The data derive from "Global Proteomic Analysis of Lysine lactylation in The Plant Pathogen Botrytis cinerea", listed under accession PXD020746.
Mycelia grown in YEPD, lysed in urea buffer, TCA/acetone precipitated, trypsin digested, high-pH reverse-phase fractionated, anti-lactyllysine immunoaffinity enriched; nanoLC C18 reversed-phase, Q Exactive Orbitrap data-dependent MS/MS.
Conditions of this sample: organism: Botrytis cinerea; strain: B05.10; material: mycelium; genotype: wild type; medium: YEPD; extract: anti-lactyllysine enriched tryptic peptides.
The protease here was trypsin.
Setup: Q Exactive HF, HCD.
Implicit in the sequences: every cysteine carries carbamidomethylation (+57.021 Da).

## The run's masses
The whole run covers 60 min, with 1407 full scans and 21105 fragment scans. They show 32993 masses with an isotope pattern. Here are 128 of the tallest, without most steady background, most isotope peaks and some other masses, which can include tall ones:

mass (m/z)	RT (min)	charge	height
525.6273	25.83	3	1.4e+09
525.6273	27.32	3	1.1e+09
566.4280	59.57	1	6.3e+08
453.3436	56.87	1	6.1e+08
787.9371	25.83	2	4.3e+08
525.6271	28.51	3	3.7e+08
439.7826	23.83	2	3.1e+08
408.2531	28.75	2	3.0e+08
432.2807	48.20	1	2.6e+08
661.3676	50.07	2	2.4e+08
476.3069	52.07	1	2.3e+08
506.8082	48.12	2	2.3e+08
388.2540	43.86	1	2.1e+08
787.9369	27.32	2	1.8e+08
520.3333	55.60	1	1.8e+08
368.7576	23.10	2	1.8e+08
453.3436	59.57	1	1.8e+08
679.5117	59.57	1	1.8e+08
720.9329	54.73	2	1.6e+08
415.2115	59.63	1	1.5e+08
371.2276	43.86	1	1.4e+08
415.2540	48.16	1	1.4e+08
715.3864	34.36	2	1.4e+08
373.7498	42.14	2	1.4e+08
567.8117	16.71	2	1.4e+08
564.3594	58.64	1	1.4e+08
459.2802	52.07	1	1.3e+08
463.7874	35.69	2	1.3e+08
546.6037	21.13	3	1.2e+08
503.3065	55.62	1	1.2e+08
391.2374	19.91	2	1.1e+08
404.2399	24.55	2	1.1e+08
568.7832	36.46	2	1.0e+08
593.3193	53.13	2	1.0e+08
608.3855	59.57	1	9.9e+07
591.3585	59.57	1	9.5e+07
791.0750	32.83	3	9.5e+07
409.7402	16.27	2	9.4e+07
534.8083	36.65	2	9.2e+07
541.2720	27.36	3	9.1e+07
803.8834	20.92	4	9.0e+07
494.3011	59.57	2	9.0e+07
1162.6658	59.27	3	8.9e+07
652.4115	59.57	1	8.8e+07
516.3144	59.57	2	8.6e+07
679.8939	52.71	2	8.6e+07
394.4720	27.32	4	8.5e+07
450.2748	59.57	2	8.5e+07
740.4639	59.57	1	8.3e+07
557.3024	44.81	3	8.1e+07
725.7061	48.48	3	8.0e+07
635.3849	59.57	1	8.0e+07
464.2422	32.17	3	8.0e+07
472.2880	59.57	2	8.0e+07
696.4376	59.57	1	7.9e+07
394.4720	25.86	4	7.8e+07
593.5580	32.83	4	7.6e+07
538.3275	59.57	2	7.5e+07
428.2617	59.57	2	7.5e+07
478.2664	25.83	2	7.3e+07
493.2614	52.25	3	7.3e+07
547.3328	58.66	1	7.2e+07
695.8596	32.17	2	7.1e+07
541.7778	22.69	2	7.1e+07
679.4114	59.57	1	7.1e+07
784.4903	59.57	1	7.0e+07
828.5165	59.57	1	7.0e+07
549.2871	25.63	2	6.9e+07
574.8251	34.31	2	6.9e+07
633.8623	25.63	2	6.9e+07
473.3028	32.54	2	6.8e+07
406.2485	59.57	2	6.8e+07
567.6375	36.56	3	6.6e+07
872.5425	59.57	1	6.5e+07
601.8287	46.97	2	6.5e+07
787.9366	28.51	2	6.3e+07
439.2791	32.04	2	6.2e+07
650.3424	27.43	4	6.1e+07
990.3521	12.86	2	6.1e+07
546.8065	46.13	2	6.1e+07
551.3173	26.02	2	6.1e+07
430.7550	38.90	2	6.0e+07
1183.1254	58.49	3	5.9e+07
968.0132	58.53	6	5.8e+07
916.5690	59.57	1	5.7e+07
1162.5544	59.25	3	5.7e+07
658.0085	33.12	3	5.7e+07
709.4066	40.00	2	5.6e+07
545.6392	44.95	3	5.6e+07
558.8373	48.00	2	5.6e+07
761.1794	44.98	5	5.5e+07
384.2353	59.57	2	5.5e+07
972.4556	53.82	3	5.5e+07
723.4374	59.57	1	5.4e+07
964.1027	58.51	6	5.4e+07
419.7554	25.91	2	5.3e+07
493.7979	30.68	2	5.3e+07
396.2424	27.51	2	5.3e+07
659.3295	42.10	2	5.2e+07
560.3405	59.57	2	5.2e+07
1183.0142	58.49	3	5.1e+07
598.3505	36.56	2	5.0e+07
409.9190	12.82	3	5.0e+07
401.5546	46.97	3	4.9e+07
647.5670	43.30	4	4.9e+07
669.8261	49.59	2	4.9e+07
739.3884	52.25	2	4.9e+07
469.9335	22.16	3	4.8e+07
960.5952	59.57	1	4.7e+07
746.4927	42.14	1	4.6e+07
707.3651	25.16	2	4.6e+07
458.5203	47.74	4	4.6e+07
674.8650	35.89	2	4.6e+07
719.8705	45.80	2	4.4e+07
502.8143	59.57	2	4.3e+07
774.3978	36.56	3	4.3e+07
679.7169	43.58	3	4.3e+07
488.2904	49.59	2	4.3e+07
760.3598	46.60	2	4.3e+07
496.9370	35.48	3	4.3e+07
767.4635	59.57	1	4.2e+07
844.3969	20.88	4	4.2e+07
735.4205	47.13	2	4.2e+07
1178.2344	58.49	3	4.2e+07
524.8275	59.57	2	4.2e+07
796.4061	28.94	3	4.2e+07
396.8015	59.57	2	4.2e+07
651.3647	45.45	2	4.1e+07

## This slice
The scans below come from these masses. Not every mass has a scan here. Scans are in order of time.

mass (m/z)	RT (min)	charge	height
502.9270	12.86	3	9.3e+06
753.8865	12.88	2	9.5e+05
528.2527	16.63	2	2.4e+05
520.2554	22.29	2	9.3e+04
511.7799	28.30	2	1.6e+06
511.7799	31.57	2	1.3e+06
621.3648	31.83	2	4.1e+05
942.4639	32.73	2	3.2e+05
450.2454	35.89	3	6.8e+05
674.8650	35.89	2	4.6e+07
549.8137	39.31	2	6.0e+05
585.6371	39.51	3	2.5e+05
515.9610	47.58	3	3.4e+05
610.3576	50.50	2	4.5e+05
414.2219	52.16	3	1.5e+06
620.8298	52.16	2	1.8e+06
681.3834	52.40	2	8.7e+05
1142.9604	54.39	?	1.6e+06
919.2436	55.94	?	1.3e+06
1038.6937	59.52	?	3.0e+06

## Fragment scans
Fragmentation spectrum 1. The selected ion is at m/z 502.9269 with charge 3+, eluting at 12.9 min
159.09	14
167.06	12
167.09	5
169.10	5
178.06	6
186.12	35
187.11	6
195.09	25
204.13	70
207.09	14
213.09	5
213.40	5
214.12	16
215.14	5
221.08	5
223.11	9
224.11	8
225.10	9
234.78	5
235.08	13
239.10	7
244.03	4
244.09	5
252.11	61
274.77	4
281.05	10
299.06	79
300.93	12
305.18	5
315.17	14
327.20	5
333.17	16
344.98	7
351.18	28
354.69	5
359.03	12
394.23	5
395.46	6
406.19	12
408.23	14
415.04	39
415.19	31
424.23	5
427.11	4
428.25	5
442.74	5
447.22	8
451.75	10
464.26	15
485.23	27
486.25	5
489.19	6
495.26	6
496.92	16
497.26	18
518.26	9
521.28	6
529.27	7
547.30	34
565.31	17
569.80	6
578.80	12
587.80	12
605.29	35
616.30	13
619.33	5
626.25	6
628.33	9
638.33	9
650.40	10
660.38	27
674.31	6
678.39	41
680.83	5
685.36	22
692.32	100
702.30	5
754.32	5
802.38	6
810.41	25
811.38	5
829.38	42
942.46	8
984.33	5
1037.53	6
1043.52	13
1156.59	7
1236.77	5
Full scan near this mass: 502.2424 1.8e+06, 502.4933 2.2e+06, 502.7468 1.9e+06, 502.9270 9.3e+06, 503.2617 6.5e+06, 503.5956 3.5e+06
Proposed peptide: HNVLTLHSSANEGK, 0.99
Assignments: 204.13 (y2), 167.09 (y3(2+)), 447.22 (y4), 224.11 (y4(2+)), 518.26 (y5), 605.29 (y6), 692.32 (y7), 829.38 (y8), 415.19 (y8(2+)), 942.46 (y9), 1043.52 (y10), 1156.59 (y11), 578.80 (y11(2+)), 628.33 (y12(2+)), 685.36 (y13(2+)), 252.11 (b2), 351.18 (b3), 464.26 (b4), 565.31 (b5), 678.39 (b6), 408.23 (b7(2+)), 451.75 (b8(2+)), 495.26 (b9(2+)), 587.80 (b11(2+)), 680.83 (b13(2+)), 186.12 (y2-H2O), 187.11 (y2-NH3), 315.17 (y3-H2O), 674.31 (y7-H2O), 406.19 (y8-H2O(2+)), 569.80 (y11-H2O(2+)), 619.33 (y12-H2O(2+)), 235.08 (b2-NH3), 333.17 (b3-H2O), 547.30 (b5-H2O), 660.38 (b6-H2O), 442.74 (b8-H2O(2+)), 486.25 (b9-H2O(2+)), 650.40 (a6), 496.92 (parent-H2O(3+)), 207.09 (int(HS-H2O)), 214.12 (int(NV)), 215.14 (int(LT)), 225.10 (int(HS)), 244.09 (int(NE)), 327.20 (int(NVL)), 428.25 (int(NVLT)), 497.26 (parent-H2O(3+) isotope)

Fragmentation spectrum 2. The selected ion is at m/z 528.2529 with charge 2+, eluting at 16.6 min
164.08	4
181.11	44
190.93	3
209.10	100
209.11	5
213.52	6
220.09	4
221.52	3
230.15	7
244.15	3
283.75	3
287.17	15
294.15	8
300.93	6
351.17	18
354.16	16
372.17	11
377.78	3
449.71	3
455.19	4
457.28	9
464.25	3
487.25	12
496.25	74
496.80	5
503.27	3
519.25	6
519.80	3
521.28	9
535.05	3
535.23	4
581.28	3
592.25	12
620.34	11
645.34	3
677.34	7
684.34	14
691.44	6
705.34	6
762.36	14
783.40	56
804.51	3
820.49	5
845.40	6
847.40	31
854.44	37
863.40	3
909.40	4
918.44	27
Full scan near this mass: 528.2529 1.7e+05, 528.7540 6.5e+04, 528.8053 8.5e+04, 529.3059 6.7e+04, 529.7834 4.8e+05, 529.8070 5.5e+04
Proposed peptide: HAYYGIGM[+15.9949]K, 0.99
Assignments: 294.15 (y2), 351.17 (y3), 464.25 (y4), 521.28 (y5), 684.34 (y6), 847.40 (y7), 918.44 (y8), 209.10 (b2), 372.17 (b3), 535.23 (b4), 592.25 (b5), 705.34 (b6), 762.36 (b7), 909.40 (b8), 230.15 (y2-CH4SO), 287.17 (y3-CH4SO), 457.28 (y5-CH4SO), 620.34 (y6-CH4SO), 783.40 (y7-CH4SO), 854.44 (y8-CH4SO), 354.16 (b3-H2O), 845.40 (b8-CH4SO), 181.11 (a2), 677.34 (a6), 496.25 (parent-CH4SO(2+)), 519.25 (parent-H2O(2+)), 455.19 (int(AYYG))

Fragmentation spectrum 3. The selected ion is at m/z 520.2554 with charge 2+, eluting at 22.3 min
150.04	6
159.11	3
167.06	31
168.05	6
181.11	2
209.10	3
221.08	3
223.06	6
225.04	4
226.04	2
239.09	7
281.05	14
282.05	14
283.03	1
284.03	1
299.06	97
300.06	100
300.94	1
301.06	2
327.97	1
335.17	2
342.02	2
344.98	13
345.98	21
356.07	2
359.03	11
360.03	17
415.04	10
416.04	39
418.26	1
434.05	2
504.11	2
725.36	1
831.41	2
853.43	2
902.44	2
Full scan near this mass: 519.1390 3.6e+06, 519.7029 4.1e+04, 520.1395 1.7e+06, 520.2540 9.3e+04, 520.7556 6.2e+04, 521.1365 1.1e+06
Relative to scan 2, this peptide measures about 15.99 Da lighter. Recurring here: that scan's b2. Shifted by that mass: scan 2's y3 to 335.17, y7 to 831.41, y8 to 902.44.
Proposed peptide: HAYYGIGMK, 0.90
Assignments: 335.17 (y3), 831.41 (y7), 902.44 (y8), 209.10 (b2), 181.11 (a2)

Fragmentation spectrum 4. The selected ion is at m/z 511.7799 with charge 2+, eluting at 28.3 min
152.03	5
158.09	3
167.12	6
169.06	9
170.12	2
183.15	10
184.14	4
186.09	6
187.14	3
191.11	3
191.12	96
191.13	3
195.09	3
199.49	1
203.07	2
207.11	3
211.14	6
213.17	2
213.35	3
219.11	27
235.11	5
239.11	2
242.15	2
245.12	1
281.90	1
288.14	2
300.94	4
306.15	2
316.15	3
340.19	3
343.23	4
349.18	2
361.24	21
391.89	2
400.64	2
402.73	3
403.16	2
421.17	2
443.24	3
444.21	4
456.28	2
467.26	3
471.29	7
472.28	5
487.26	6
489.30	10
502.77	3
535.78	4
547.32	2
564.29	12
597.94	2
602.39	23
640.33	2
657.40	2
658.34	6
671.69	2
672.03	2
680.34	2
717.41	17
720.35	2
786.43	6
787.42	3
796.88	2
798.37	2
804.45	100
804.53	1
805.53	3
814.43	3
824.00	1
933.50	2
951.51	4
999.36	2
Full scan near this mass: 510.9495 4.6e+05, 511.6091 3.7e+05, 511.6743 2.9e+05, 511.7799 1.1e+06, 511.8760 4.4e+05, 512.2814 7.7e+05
Proposed peptide: AFSDLQK[+86.0368]K, 0.85; alternatively something else, 0.15
Assignments: 361.24 (y2), 489.30 (y3), 602.39 (y4), 717.41 (y5), 804.45 (y6), 402.73 (y6(2+)), 951.51 (y7), 219.11 (b2), 306.15 (b3), 421.17 (b4), 343.23 (y2-H2O), 471.29 (y3-H2O), 472.28 (y3-NH3), 786.43 (y6-H2O), 787.42 (y6-NH3), 933.50 (y7-H2O), 467.26 (y7-H2O(2+)), 288.14 (b3-H2O), 403.16 (b4-H2O), 191.12 (a2), 502.77 (parent-H2O(2+)), 203.07 (int(SD)), 207.11 (int(FS-CO)), 235.11 (int(FS)), 242.15 (int(LQ)), 316.15 (int(SDL)), 444.21 (int(SDLQ)), 456.28 (int(LQK[+86.0368]))

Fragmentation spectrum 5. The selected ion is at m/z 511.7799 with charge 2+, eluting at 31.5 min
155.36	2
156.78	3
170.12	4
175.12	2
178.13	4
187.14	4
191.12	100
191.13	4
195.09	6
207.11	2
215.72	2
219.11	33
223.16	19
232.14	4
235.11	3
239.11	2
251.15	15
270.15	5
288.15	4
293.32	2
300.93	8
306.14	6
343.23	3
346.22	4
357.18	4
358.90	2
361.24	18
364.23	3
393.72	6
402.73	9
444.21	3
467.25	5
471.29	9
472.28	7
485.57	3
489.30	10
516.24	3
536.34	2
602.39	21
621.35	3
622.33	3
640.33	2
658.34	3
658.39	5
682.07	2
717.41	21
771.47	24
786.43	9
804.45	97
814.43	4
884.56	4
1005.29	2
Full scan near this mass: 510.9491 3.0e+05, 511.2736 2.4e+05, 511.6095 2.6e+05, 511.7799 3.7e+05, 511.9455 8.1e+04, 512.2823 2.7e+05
Same precursor as scan 4, but 3 min later. Shared peaks include scan 4's b2, b3, y2, y3, y4, y5, y6 and y6(2+).
Proposed peptide: AFSDLQK[+86.0368]K, 0.80; alternatively AFSDLQKK[+86.0368], 0.10
Same sequence; the site is what is uncertain.
Assignments for the first candidate: 361.24 (y2), 489.30 (y3), 602.39 (y4), 717.41 (y5), 804.45 (y6), 402.73 (y6(2+)), 219.11 (b2), 306.14 (b3), 343.23 (y2-H2O), 471.29 (y3-H2O), 472.28 (y3-NH3), 786.43 (y6-H2O), 393.72 (y6-H2O(2+)), 467.25 (y7-H2O(2+)), 191.12 (a2), 207.11 (int(FS-CO)), 235.11 (int(FS)), 357.18 (int(DLQ)), 444.21 (int(SDLQ))

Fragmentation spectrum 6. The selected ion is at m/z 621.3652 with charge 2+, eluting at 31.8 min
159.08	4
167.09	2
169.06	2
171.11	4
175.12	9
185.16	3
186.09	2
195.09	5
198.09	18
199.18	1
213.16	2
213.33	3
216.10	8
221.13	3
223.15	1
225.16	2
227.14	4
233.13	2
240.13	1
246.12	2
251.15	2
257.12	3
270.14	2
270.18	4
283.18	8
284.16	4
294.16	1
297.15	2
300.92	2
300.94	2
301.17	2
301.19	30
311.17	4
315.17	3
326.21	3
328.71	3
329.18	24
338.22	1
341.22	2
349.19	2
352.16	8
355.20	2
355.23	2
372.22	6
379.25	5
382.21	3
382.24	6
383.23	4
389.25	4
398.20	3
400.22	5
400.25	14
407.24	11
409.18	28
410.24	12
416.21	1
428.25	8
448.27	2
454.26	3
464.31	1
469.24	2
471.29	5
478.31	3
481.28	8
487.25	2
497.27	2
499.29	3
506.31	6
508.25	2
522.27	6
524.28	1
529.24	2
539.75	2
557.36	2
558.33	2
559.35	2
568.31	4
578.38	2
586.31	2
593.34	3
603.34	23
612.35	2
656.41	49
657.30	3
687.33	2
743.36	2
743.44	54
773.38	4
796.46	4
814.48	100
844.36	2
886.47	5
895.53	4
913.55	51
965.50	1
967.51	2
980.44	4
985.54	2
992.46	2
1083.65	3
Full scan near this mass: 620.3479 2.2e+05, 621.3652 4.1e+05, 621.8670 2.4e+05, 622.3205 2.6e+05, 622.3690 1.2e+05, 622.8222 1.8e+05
Proposed peptide: GTGLVASPAVK[+86.0368]R, 0.90
Assignments: 175.12 (y1), 389.25 (y2), 559.35 (y4), 656.41 (y5), 743.44 (y6), 372.22 (y6(2+)), 814.48 (y7), 913.55 (y8), 1083.65 (y10), 159.08 (b2), 216.10 (b3), 329.18 (b4), 428.25 (b5), 499.29 (b6), 471.29 (y3-NH3), 796.46 (y7-H2O), 895.53 (y8-H2O), 448.27 (y8-H2O(2+)), 198.09 (b3-H2O), 311.17 (b4-H2O), 410.24 (b5-H2O), 481.28 (b6-H2O), 568.31 (b7-H2O), 301.19 (a4), 400.25 (a5), 612.35 (parent-H2O(2+)), 171.11 (int(GL)), 185.16 (int(LV-CO)), 213.16 (int(LV)), 270.18 (int(GLV)), 341.22 (int(GLVA)), 355.20 (int(VASP))

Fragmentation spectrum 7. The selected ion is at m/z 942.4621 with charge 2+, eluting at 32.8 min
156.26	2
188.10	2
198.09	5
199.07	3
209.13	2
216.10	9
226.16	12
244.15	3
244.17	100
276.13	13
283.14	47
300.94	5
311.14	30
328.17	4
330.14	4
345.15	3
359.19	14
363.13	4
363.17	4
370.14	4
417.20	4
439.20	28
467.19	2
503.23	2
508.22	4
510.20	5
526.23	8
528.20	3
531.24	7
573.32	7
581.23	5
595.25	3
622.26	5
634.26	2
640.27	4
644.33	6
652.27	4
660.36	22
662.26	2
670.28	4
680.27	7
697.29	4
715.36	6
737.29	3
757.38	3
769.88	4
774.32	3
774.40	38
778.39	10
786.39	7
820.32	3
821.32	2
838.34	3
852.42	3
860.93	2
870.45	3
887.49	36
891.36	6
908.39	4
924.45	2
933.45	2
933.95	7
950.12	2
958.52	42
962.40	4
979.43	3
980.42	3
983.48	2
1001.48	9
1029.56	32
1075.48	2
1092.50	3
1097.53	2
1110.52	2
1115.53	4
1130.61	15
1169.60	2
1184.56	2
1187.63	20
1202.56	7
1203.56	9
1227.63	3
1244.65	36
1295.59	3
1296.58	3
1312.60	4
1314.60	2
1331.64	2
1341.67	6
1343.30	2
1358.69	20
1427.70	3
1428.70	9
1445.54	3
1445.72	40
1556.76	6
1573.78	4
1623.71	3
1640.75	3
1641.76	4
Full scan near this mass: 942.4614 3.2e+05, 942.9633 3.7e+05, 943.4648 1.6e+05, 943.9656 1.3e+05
Proposed peptide: YFQSNGGTAALNSK[+86.0368]DPK, 0.90
Assignments: 244.17 (y2), 359.19 (y3), 573.32 (y4), 660.36 (y5), 774.40 (y6), 887.49 (y7), 958.52 (y8), 1029.56 (y9), 1130.61 (y10), 1187.63 (y11), 1244.65 (y12), 1358.69 (y13), 1445.72 (y14), 1573.78 (y15), 860.93 (y16(2+)), 311.14 (b2), 439.20 (b3), 526.23 (b4), 640.27 (b5), 697.29 (b6), 1110.52 (b11), 1640.75 (b15), 226.16 (y2-H2O), 757.38 (y6-NH3), 870.45 (y7-NH3), 1227.63 (y12-NH3), 1341.67 (y13-NH3), 1427.70 (y14-H2O), 1428.70 (y14-NH3), 1556.76 (y15-NH3), 778.39 (y15-H2O(2+)), 852.42 (y16-NH3(2+)), 508.22 (b4-H2O), 622.26 (b5-H2O), 680.27 (b6-NH3), 737.29 (b7-NH3), 838.34 (b8-NH3), 908.39 (b9-H2O), 979.43 (b10-H2O), 980.42 (b10-NH3), 1092.50 (b11-H2O), 1623.71 (b15-NH3), 283.14 (a2), 933.45 (parent-H2O(2+)), 933.95 (parent-NH3(2+)), 188.10 (int(QS-CO)), 198.09 (int(QS-H2O)), 216.10 (int(QS)), 276.13 (int(FQ)), 330.14 (int(QSN)), 345.15 (int(FQS-H2O)), 363.17 (int(FQS)), 417.20 (int(SK[+86.0368]D)), 531.24 (int(NSK[+86.0368]D)), 1641.76 (b15 isotope)

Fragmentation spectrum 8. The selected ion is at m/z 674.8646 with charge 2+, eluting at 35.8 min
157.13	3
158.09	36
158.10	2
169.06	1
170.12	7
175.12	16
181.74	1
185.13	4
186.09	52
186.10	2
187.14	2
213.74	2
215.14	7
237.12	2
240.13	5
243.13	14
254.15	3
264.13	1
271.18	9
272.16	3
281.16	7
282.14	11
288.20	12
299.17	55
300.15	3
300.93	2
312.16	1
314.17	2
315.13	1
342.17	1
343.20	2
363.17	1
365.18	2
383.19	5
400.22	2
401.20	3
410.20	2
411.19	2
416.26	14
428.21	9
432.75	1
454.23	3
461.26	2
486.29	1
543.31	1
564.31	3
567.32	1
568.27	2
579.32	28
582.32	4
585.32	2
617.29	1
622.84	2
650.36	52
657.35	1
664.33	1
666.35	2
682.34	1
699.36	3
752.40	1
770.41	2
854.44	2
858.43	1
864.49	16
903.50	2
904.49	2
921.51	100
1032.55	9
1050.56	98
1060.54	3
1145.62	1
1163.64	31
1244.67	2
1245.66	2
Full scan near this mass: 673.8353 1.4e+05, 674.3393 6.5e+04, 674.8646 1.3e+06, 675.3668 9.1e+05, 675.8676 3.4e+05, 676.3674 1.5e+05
Proposed peptide: NALEGK[+86.0368]AYQIR, 0.90
Assignments: 175.12 (y1), 288.20 (y2), 416.26 (y3), 579.32 (y4), 650.36 (y5), 864.49 (y6), 432.75 (y6(2+)), 921.51 (y7), 461.26 (y7(2+)), 1050.56 (y8), 1163.64 (y9), 582.32 (y9(2+)), 186.09 (b2), 299.17 (b3), 428.21 (b4), 699.36 (b6), 770.41 (b7), 904.49 (y7-NH3), 1032.55 (y8-H2O), 1145.62 (y9-H2O), 169.06 (b2-NH3), 281.16 (b3-H2O), 282.14 (b3-NH3), 410.20 (b4-H2O), 411.19 (b4-NH3), 682.34 (b6-NH3), 752.40 (b7-H2O), 158.09 (a2), 271.18 (a3), 400.22 (a4), 666.35 (parent-NH3(2+)), 157.13 (int(AL-CO)), 185.13 (int(AL)), 215.14 (int(LE-CO)), 243.13 (int(LE)), 272.16 (int(GK[+86.0368])), 300.15 (int(LEG)), 314.17 (int(ALE)), 343.20 (int(GK[+86.0368]A)), 363.17 (int(AYQ)), 383.19 (int(EGK[+86.0368]-H2O)), 401.20 (int(EGK[+86.0368]))

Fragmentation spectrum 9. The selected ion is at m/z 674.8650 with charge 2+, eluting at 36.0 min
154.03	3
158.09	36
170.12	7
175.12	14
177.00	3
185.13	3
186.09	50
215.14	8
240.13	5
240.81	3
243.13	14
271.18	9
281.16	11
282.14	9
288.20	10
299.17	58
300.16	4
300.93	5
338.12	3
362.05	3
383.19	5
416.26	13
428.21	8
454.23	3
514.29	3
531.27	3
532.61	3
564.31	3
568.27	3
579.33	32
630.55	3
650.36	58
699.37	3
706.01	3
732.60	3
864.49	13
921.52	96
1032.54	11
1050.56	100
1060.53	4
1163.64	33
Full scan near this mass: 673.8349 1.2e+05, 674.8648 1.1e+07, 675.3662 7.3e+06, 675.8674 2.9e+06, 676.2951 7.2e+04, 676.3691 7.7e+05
The same precursor as scan 8 and at about the same time. Shared peaks include scan 8's y2, y3, y4, y5, y6, y7, y8 and y9.
Proposed peptide: NALEGK[+86.0368]AYQIR, 0.90
Assignments: 175.12 (y1), 288.20 (y2), 416.26 (y3), 579.33 (y4), 650.36 (y5), 864.49 (y6), 921.52 (y7), 1050.56 (y8), 1163.64 (y9), 186.09 (b2), 299.17 (b3), 428.21 (b4), 699.37 (b6), 1032.54 (y8-H2O), 281.16 (b3-H2O), 282.14 (b3-NH3), 158.09 (a2), 271.18 (a3), 185.13 (int(AL)), 215.14 (int(LE-CO)), 243.13 (int(LE)), 300.16 (int(LEG)), 514.29 (int(LEGK[+86.0368]))

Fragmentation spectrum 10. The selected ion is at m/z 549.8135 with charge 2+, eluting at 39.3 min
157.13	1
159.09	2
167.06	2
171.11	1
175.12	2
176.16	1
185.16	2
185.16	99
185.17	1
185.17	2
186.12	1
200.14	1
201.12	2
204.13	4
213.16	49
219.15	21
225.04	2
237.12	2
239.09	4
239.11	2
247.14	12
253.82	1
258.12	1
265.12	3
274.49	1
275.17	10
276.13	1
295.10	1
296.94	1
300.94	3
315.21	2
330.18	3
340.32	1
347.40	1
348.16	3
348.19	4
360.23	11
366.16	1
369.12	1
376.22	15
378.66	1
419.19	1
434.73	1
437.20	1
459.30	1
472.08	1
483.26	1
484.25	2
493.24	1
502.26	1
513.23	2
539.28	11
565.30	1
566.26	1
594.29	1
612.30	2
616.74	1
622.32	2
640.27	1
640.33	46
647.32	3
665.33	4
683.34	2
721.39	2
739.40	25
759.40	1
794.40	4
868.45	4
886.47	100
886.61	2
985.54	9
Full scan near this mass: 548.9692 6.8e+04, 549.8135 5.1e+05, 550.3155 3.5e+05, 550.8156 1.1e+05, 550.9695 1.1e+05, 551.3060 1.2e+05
Proposed peptide: IVFVTYTAGK, 0.99
Assignments: 204.13 (y2), 275.17 (y3), 376.22 (y4), 539.28 (y5), 640.33 (y6), 739.40 (y7), 886.47 (y8), 985.54 (y9), 213.16 (b2), 360.23 (b3), 459.30 (b4), 186.12 (y2-H2O), 622.32 (y6-H2O), 721.39 (y7-H2O), 868.45 (y8-H2O), 434.73 (y8-H2O(2+)), 185.16 (a2), 201.12 (int(VT)), 219.15 (int(VF-CO)), 237.12 (int(TY-CO)), 247.14 (int(VF)), 265.12 (int(TY)), 330.18 (int(FVT-H2O)), 348.16 (int(TYT-H2O)), 348.19 (int(FVT)), 366.16 (int(TYT)), 437.20 (int(TYTA))

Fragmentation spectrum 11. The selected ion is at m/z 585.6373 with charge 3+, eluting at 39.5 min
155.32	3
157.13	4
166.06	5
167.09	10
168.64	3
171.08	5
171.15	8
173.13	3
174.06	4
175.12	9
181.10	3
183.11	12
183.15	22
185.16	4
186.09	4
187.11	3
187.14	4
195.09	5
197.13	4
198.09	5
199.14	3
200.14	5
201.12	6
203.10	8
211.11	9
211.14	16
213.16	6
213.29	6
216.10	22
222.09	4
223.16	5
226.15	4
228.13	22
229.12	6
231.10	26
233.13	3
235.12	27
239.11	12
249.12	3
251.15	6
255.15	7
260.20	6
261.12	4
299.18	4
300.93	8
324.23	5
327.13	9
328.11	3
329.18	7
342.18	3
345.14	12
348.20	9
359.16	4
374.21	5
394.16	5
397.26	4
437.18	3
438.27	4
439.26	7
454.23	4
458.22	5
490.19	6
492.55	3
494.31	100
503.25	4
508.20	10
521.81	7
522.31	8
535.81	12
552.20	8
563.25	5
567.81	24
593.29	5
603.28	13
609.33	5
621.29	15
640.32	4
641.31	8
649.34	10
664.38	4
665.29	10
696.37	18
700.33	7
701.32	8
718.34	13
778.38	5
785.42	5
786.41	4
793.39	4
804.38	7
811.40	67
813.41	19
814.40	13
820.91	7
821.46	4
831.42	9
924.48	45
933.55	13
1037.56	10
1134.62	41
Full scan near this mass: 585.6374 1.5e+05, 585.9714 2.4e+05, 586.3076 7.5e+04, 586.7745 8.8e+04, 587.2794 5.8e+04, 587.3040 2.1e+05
Proposed peptide: INTEYPLIDSDPHIK, 0.99
Assignments: 260.20 (y2), 397.26 (y3), 494.31 (y4), 609.33 (y5), 696.37 (y6), 811.40 (y7), 924.48 (y8), 1037.56 (y9), 1134.62 (y10), 567.81 (y10(2+)), 649.34 (y11(2+)), 228.13 (b2), 329.18 (b3), 458.22 (b4), 621.29 (b5), 718.34 (b6), 831.42 (b7), 793.39 (y7-H2O), 454.23 (y8-NH3(2+)), 211.11 (b2-NH3), 603.28 (b5-H2O), 700.33 (b6-H2O), 701.32 (b6-NH3), 813.41 (b7-H2O), 814.40 (b7-NH3), 200.14 (a2), 593.29 (a5), 183.15 (int(PL-CO)), 198.09 (int(NT-H2O)), 201.12 (int(ID-CO)), 203.10 (int(TE-CO)), 211.14 (int(PL)), 216.10 (int(NT)), 223.16 (int(HI-CO)), 229.12 (int(ID)), 231.10 (int(TE)), 233.13 (int(YP-CO)), 235.12 (int(PH)), 251.15 (int(HI)), 261.12 (int(YP)), 324.23 (int(PLI)), 327.13 (int(NTE-H2O)), 345.14 (int(NTE)), 348.20 (int(PHI)), 374.21 (int(YPL)), 394.16 (int(TEY)), 437.18 (int(SDPH)), 439.26 (int(PLID)), 503.25 (int(EYPL)), 508.20 (int(NTEY)), 641.31 (int(PLIDSD))

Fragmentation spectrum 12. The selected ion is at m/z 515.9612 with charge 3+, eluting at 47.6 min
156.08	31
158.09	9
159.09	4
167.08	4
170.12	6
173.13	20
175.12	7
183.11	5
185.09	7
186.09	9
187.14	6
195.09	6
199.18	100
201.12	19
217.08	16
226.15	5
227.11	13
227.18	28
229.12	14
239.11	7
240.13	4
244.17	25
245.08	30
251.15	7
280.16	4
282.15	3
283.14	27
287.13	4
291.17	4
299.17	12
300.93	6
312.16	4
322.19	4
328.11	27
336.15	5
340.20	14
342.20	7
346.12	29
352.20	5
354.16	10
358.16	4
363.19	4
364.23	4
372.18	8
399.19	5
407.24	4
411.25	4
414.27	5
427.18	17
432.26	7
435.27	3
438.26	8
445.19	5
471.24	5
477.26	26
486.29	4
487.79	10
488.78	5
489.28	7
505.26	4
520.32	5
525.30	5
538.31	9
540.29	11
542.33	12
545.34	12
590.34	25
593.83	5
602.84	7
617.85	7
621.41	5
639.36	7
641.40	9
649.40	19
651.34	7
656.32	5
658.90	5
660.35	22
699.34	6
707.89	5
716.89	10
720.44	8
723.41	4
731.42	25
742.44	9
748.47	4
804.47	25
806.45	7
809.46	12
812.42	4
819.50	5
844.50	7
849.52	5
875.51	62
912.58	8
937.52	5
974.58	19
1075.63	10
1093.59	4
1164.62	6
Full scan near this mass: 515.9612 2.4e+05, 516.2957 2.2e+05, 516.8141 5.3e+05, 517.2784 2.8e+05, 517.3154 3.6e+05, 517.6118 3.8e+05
Proposed peptide: ILDETVAK[+86.0368]LHLAH, 0.90
Assignments: 156.08 (y1), 227.11 (y2), 340.20 (y3), 477.26 (y4), 590.34 (y5), 804.47 (y6), 875.51 (y7), 438.26 (y7(2+)), 974.58 (y8), 487.79 (y8(2+)), 1075.63 (y9), 538.31 (y9(2+)), 602.84 (y10(2+)), 660.35 (y11(2+)), 716.89 (y12(2+)), 227.18 (b2), 342.20 (b3), 471.24 (b4), 322.19 (y3-H2O), 593.83 (y10-H2O(2+)), 651.34 (y11-H2O(2+)), 707.89 (y12-H2O(2+)), 199.18 (a2), 173.13 (int(TV-CO)), 183.11 (int(TV-H2O)), 201.12 (int(TV)), 217.08 (int(DE-CO)), 229.12 (int(LD)), 245.08 (int(DE)), 251.15 (int(LH)), 328.11 (int(DET-H2O)), 346.12 (int(DET)), 358.16 (int(LDE)), 364.23 (int(LHL)), 435.27 (int(LHLA)), 445.19 (int(DETV)), 486.29 (int(TVAK[+86.0368]))

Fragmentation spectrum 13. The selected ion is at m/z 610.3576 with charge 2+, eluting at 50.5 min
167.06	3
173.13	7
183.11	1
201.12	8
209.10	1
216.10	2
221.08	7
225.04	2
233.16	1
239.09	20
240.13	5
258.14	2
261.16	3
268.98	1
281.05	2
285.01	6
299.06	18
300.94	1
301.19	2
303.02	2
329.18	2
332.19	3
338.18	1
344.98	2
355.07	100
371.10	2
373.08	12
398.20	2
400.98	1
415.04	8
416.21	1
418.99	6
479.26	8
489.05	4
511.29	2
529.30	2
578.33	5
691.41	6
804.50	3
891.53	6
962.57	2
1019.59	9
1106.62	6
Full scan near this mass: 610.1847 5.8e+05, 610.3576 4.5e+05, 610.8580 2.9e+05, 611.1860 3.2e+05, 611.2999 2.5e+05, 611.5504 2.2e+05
Proposed peptide: LSGASLLVFANK, 0.99
Assignments: 261.16 (y2), 332.19 (y3), 479.26 (y4), 578.33 (y5), 691.41 (y6), 804.50 (y7), 891.53 (y8), 962.57 (y9), 1019.59 (y10), 1106.62 (y11), 201.12 (b2), 258.14 (b3), 329.18 (b4), 416.21 (b5), 529.30 (b6), 183.11 (b2-H2O), 240.13 (b3-H2O), 398.20 (b5-H2O), 511.29 (b6-H2O), 173.13 (a2), 301.19 (a4), 216.10 (int(SGA))

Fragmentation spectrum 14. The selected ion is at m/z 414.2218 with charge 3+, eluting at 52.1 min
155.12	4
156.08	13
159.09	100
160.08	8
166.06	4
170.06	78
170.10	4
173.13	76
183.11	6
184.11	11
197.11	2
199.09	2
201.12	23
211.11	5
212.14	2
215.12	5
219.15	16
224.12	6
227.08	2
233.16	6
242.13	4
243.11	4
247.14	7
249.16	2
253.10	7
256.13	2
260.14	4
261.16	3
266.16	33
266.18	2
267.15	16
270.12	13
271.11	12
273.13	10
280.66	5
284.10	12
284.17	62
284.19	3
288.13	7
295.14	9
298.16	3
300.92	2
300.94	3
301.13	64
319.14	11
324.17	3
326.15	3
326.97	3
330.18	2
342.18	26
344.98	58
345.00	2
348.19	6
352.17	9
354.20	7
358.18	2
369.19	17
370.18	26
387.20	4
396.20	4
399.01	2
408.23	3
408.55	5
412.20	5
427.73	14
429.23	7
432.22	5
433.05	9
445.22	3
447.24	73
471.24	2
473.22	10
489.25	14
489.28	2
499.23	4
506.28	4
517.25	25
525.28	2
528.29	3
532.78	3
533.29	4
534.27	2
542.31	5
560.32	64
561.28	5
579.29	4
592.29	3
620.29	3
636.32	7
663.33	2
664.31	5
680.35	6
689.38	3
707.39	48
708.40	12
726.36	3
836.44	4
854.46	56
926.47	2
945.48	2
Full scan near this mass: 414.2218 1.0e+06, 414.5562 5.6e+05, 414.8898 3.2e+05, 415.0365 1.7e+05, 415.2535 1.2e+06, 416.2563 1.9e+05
Proposed peptide: WTVFFLYHK, 0.99
Assignments: 284.17 (y2), 447.24 (y3), 224.12 (y3(2+)), 560.32 (y4), 280.66 (y4(2+)), 707.39 (y5), 354.20 (y5(2+)), 854.46 (y6), 427.73 (y6(2+)), 288.13 (b2), 387.20 (b3), 534.27 (b4), 266.16 (y2-H2O), 429.23 (y3-H2O), 542.31 (y4-H2O), 270.12 (b2-H2O), 369.19 (b3-H2O), 663.33 (b5-H2O), 260.14 (a2), 506.28 (a4), 408.55 (parent-NH3(3+)), 330.18 (int(TVF-H2O)), 348.19 (int(TVF)), 408.23 (int(FFL)), 561.28 (int(FLYH)), 159.09 (Imm-W)

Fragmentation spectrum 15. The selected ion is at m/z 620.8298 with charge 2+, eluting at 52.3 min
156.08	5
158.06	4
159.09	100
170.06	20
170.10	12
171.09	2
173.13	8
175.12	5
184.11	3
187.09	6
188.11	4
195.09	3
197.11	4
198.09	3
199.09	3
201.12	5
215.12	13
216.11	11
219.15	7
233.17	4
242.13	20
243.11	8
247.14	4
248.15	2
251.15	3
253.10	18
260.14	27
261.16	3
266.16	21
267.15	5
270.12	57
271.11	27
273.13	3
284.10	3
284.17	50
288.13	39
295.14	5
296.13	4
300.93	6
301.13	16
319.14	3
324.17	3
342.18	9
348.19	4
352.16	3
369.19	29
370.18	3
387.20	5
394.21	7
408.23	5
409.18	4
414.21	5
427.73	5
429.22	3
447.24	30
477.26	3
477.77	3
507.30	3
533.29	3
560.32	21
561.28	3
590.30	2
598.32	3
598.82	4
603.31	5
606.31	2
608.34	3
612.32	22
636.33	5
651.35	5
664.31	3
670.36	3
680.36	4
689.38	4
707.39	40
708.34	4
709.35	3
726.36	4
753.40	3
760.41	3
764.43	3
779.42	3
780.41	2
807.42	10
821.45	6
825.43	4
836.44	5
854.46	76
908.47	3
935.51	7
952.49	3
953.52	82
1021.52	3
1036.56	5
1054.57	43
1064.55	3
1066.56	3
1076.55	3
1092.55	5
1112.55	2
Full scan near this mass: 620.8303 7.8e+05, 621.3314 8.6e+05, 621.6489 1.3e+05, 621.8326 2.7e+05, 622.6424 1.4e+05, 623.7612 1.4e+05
Same neutral mass as scan 14, in a different charge state and at about the same time. Recurring here: scan 14's b2, b3, y2, y3, y4, y5, y6 and y6(2+).
Proposed peptide: WTVFFLYHK, 0.99
Assignments: 284.17 (y2), 447.24 (y3), 560.32 (y4), 707.39 (y5), 854.46 (y6), 427.73 (y6(2+)), 953.52 (y7), 477.26 (y7(2+)), 1054.57 (y8), 288.13 (b2), 387.20 (b3), 266.16 (y2-H2O), 429.22 (y3-H2O), 1036.56 (y8-H2O), 270.12 (b2-H2O), 369.19 (b3-H2O), 260.14 (a2), 612.32 (parent-NH3(2+)), 173.13 (int(TV-CO)), 201.12 (int(TV)), 219.15 (int(VF-CO)), 233.17 (int(FL-CO)), 247.14 (int(VF)), 261.16 (int(FL)), 267.15 (int(FF-CO)), 273.13 (int(YH-CO)), 295.14 (int(FF)), 301.13 (int(YH)), 348.19 (int(TVF)), 394.21 (int(VFF)), 408.23 (int(FFL)), 414.21 (int(LYH)), 507.30 (int(VFFL)), 561.28 (int(FLYH)), 159.09 (Imm-W), 477.77 (y7(2+) isotope)

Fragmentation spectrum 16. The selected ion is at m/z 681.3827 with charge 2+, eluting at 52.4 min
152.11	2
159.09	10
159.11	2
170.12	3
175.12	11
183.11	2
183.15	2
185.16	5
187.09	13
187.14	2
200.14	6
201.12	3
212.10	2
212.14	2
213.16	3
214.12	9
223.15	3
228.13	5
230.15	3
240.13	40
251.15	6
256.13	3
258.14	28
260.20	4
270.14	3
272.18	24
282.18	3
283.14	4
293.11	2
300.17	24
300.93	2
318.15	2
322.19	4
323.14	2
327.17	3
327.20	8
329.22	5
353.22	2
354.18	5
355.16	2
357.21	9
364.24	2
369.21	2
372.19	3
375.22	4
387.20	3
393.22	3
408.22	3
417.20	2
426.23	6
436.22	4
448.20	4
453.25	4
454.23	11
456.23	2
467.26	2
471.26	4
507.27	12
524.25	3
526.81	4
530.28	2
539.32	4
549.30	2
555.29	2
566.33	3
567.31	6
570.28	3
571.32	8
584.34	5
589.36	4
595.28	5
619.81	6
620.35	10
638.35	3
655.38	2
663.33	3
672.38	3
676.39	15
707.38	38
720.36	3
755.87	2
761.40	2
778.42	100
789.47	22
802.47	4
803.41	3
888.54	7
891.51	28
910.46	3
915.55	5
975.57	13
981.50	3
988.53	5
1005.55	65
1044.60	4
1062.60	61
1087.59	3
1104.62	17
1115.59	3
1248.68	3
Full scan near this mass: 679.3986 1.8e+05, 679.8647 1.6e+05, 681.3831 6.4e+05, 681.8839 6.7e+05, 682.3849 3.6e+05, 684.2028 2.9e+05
Proposed peptide: GSIVNIASINAFR, 0.99
Assignments: 175.12 (y1), 322.19 (y2), 393.22 (y3), 507.27 (y4), 620.35 (y5), 707.38 (y6), 778.42 (y7), 891.51 (y8), 1005.55 (y9), 1104.62 (y10), 258.14 (b3), 357.21 (b4), 471.26 (b5), 584.34 (b6), 655.38 (b7), 761.40 (y7-NH3), 988.53 (y9-NH3), 1087.59 (y10-NH3), 240.13 (b3-H2O), 453.25 (b5-H2O), 454.23 (b5-NH3), 566.33 (b6-H2O), 567.31 (b6-NH3), 638.35 (b7-NH3), 230.15 (a3), 329.22 (a4), 672.38 (parent-H2O(2+)), 183.11 (int(SI-H2O)), 185.16 (int(IV-CO)), 200.14 (int(NI-CO)), 201.12 (int(SI)), 213.16 (int(IV)), 214.12 (int(VN)), 228.13 (int(NI)), 327.20 (int(IVN))

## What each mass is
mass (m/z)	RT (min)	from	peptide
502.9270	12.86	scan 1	HNVLTLHSSANEGK
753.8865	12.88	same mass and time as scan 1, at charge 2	HNVLTLHSSANEGK
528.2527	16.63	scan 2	HAYYGIGM[+15.9949]K
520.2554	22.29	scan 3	HAYYGIGMK
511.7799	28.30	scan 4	AFSDLQK[+86.0368]K
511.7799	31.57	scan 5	AFSDLQK[+86.0368]K (site uncertain)
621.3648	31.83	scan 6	GTGLVASPAVK[+86.0368]R
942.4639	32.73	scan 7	YFQSNGGTAALNSK[+86.0368]DPK
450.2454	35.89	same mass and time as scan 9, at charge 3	NALEGK[+86.0368]AYQIR
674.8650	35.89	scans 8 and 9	NALEGK[+86.0368]AYQIR
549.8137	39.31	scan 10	IVFVTYTAGK
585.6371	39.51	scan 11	INTEYPLIDSDPHIK
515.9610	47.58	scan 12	ILDETVAK[+86.0368]LHLAH
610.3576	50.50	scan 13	LSGASLLVFANK
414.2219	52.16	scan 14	WTVFFLYHK
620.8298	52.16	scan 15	WTVFFLYHK
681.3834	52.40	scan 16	GSIVNIASINAFR
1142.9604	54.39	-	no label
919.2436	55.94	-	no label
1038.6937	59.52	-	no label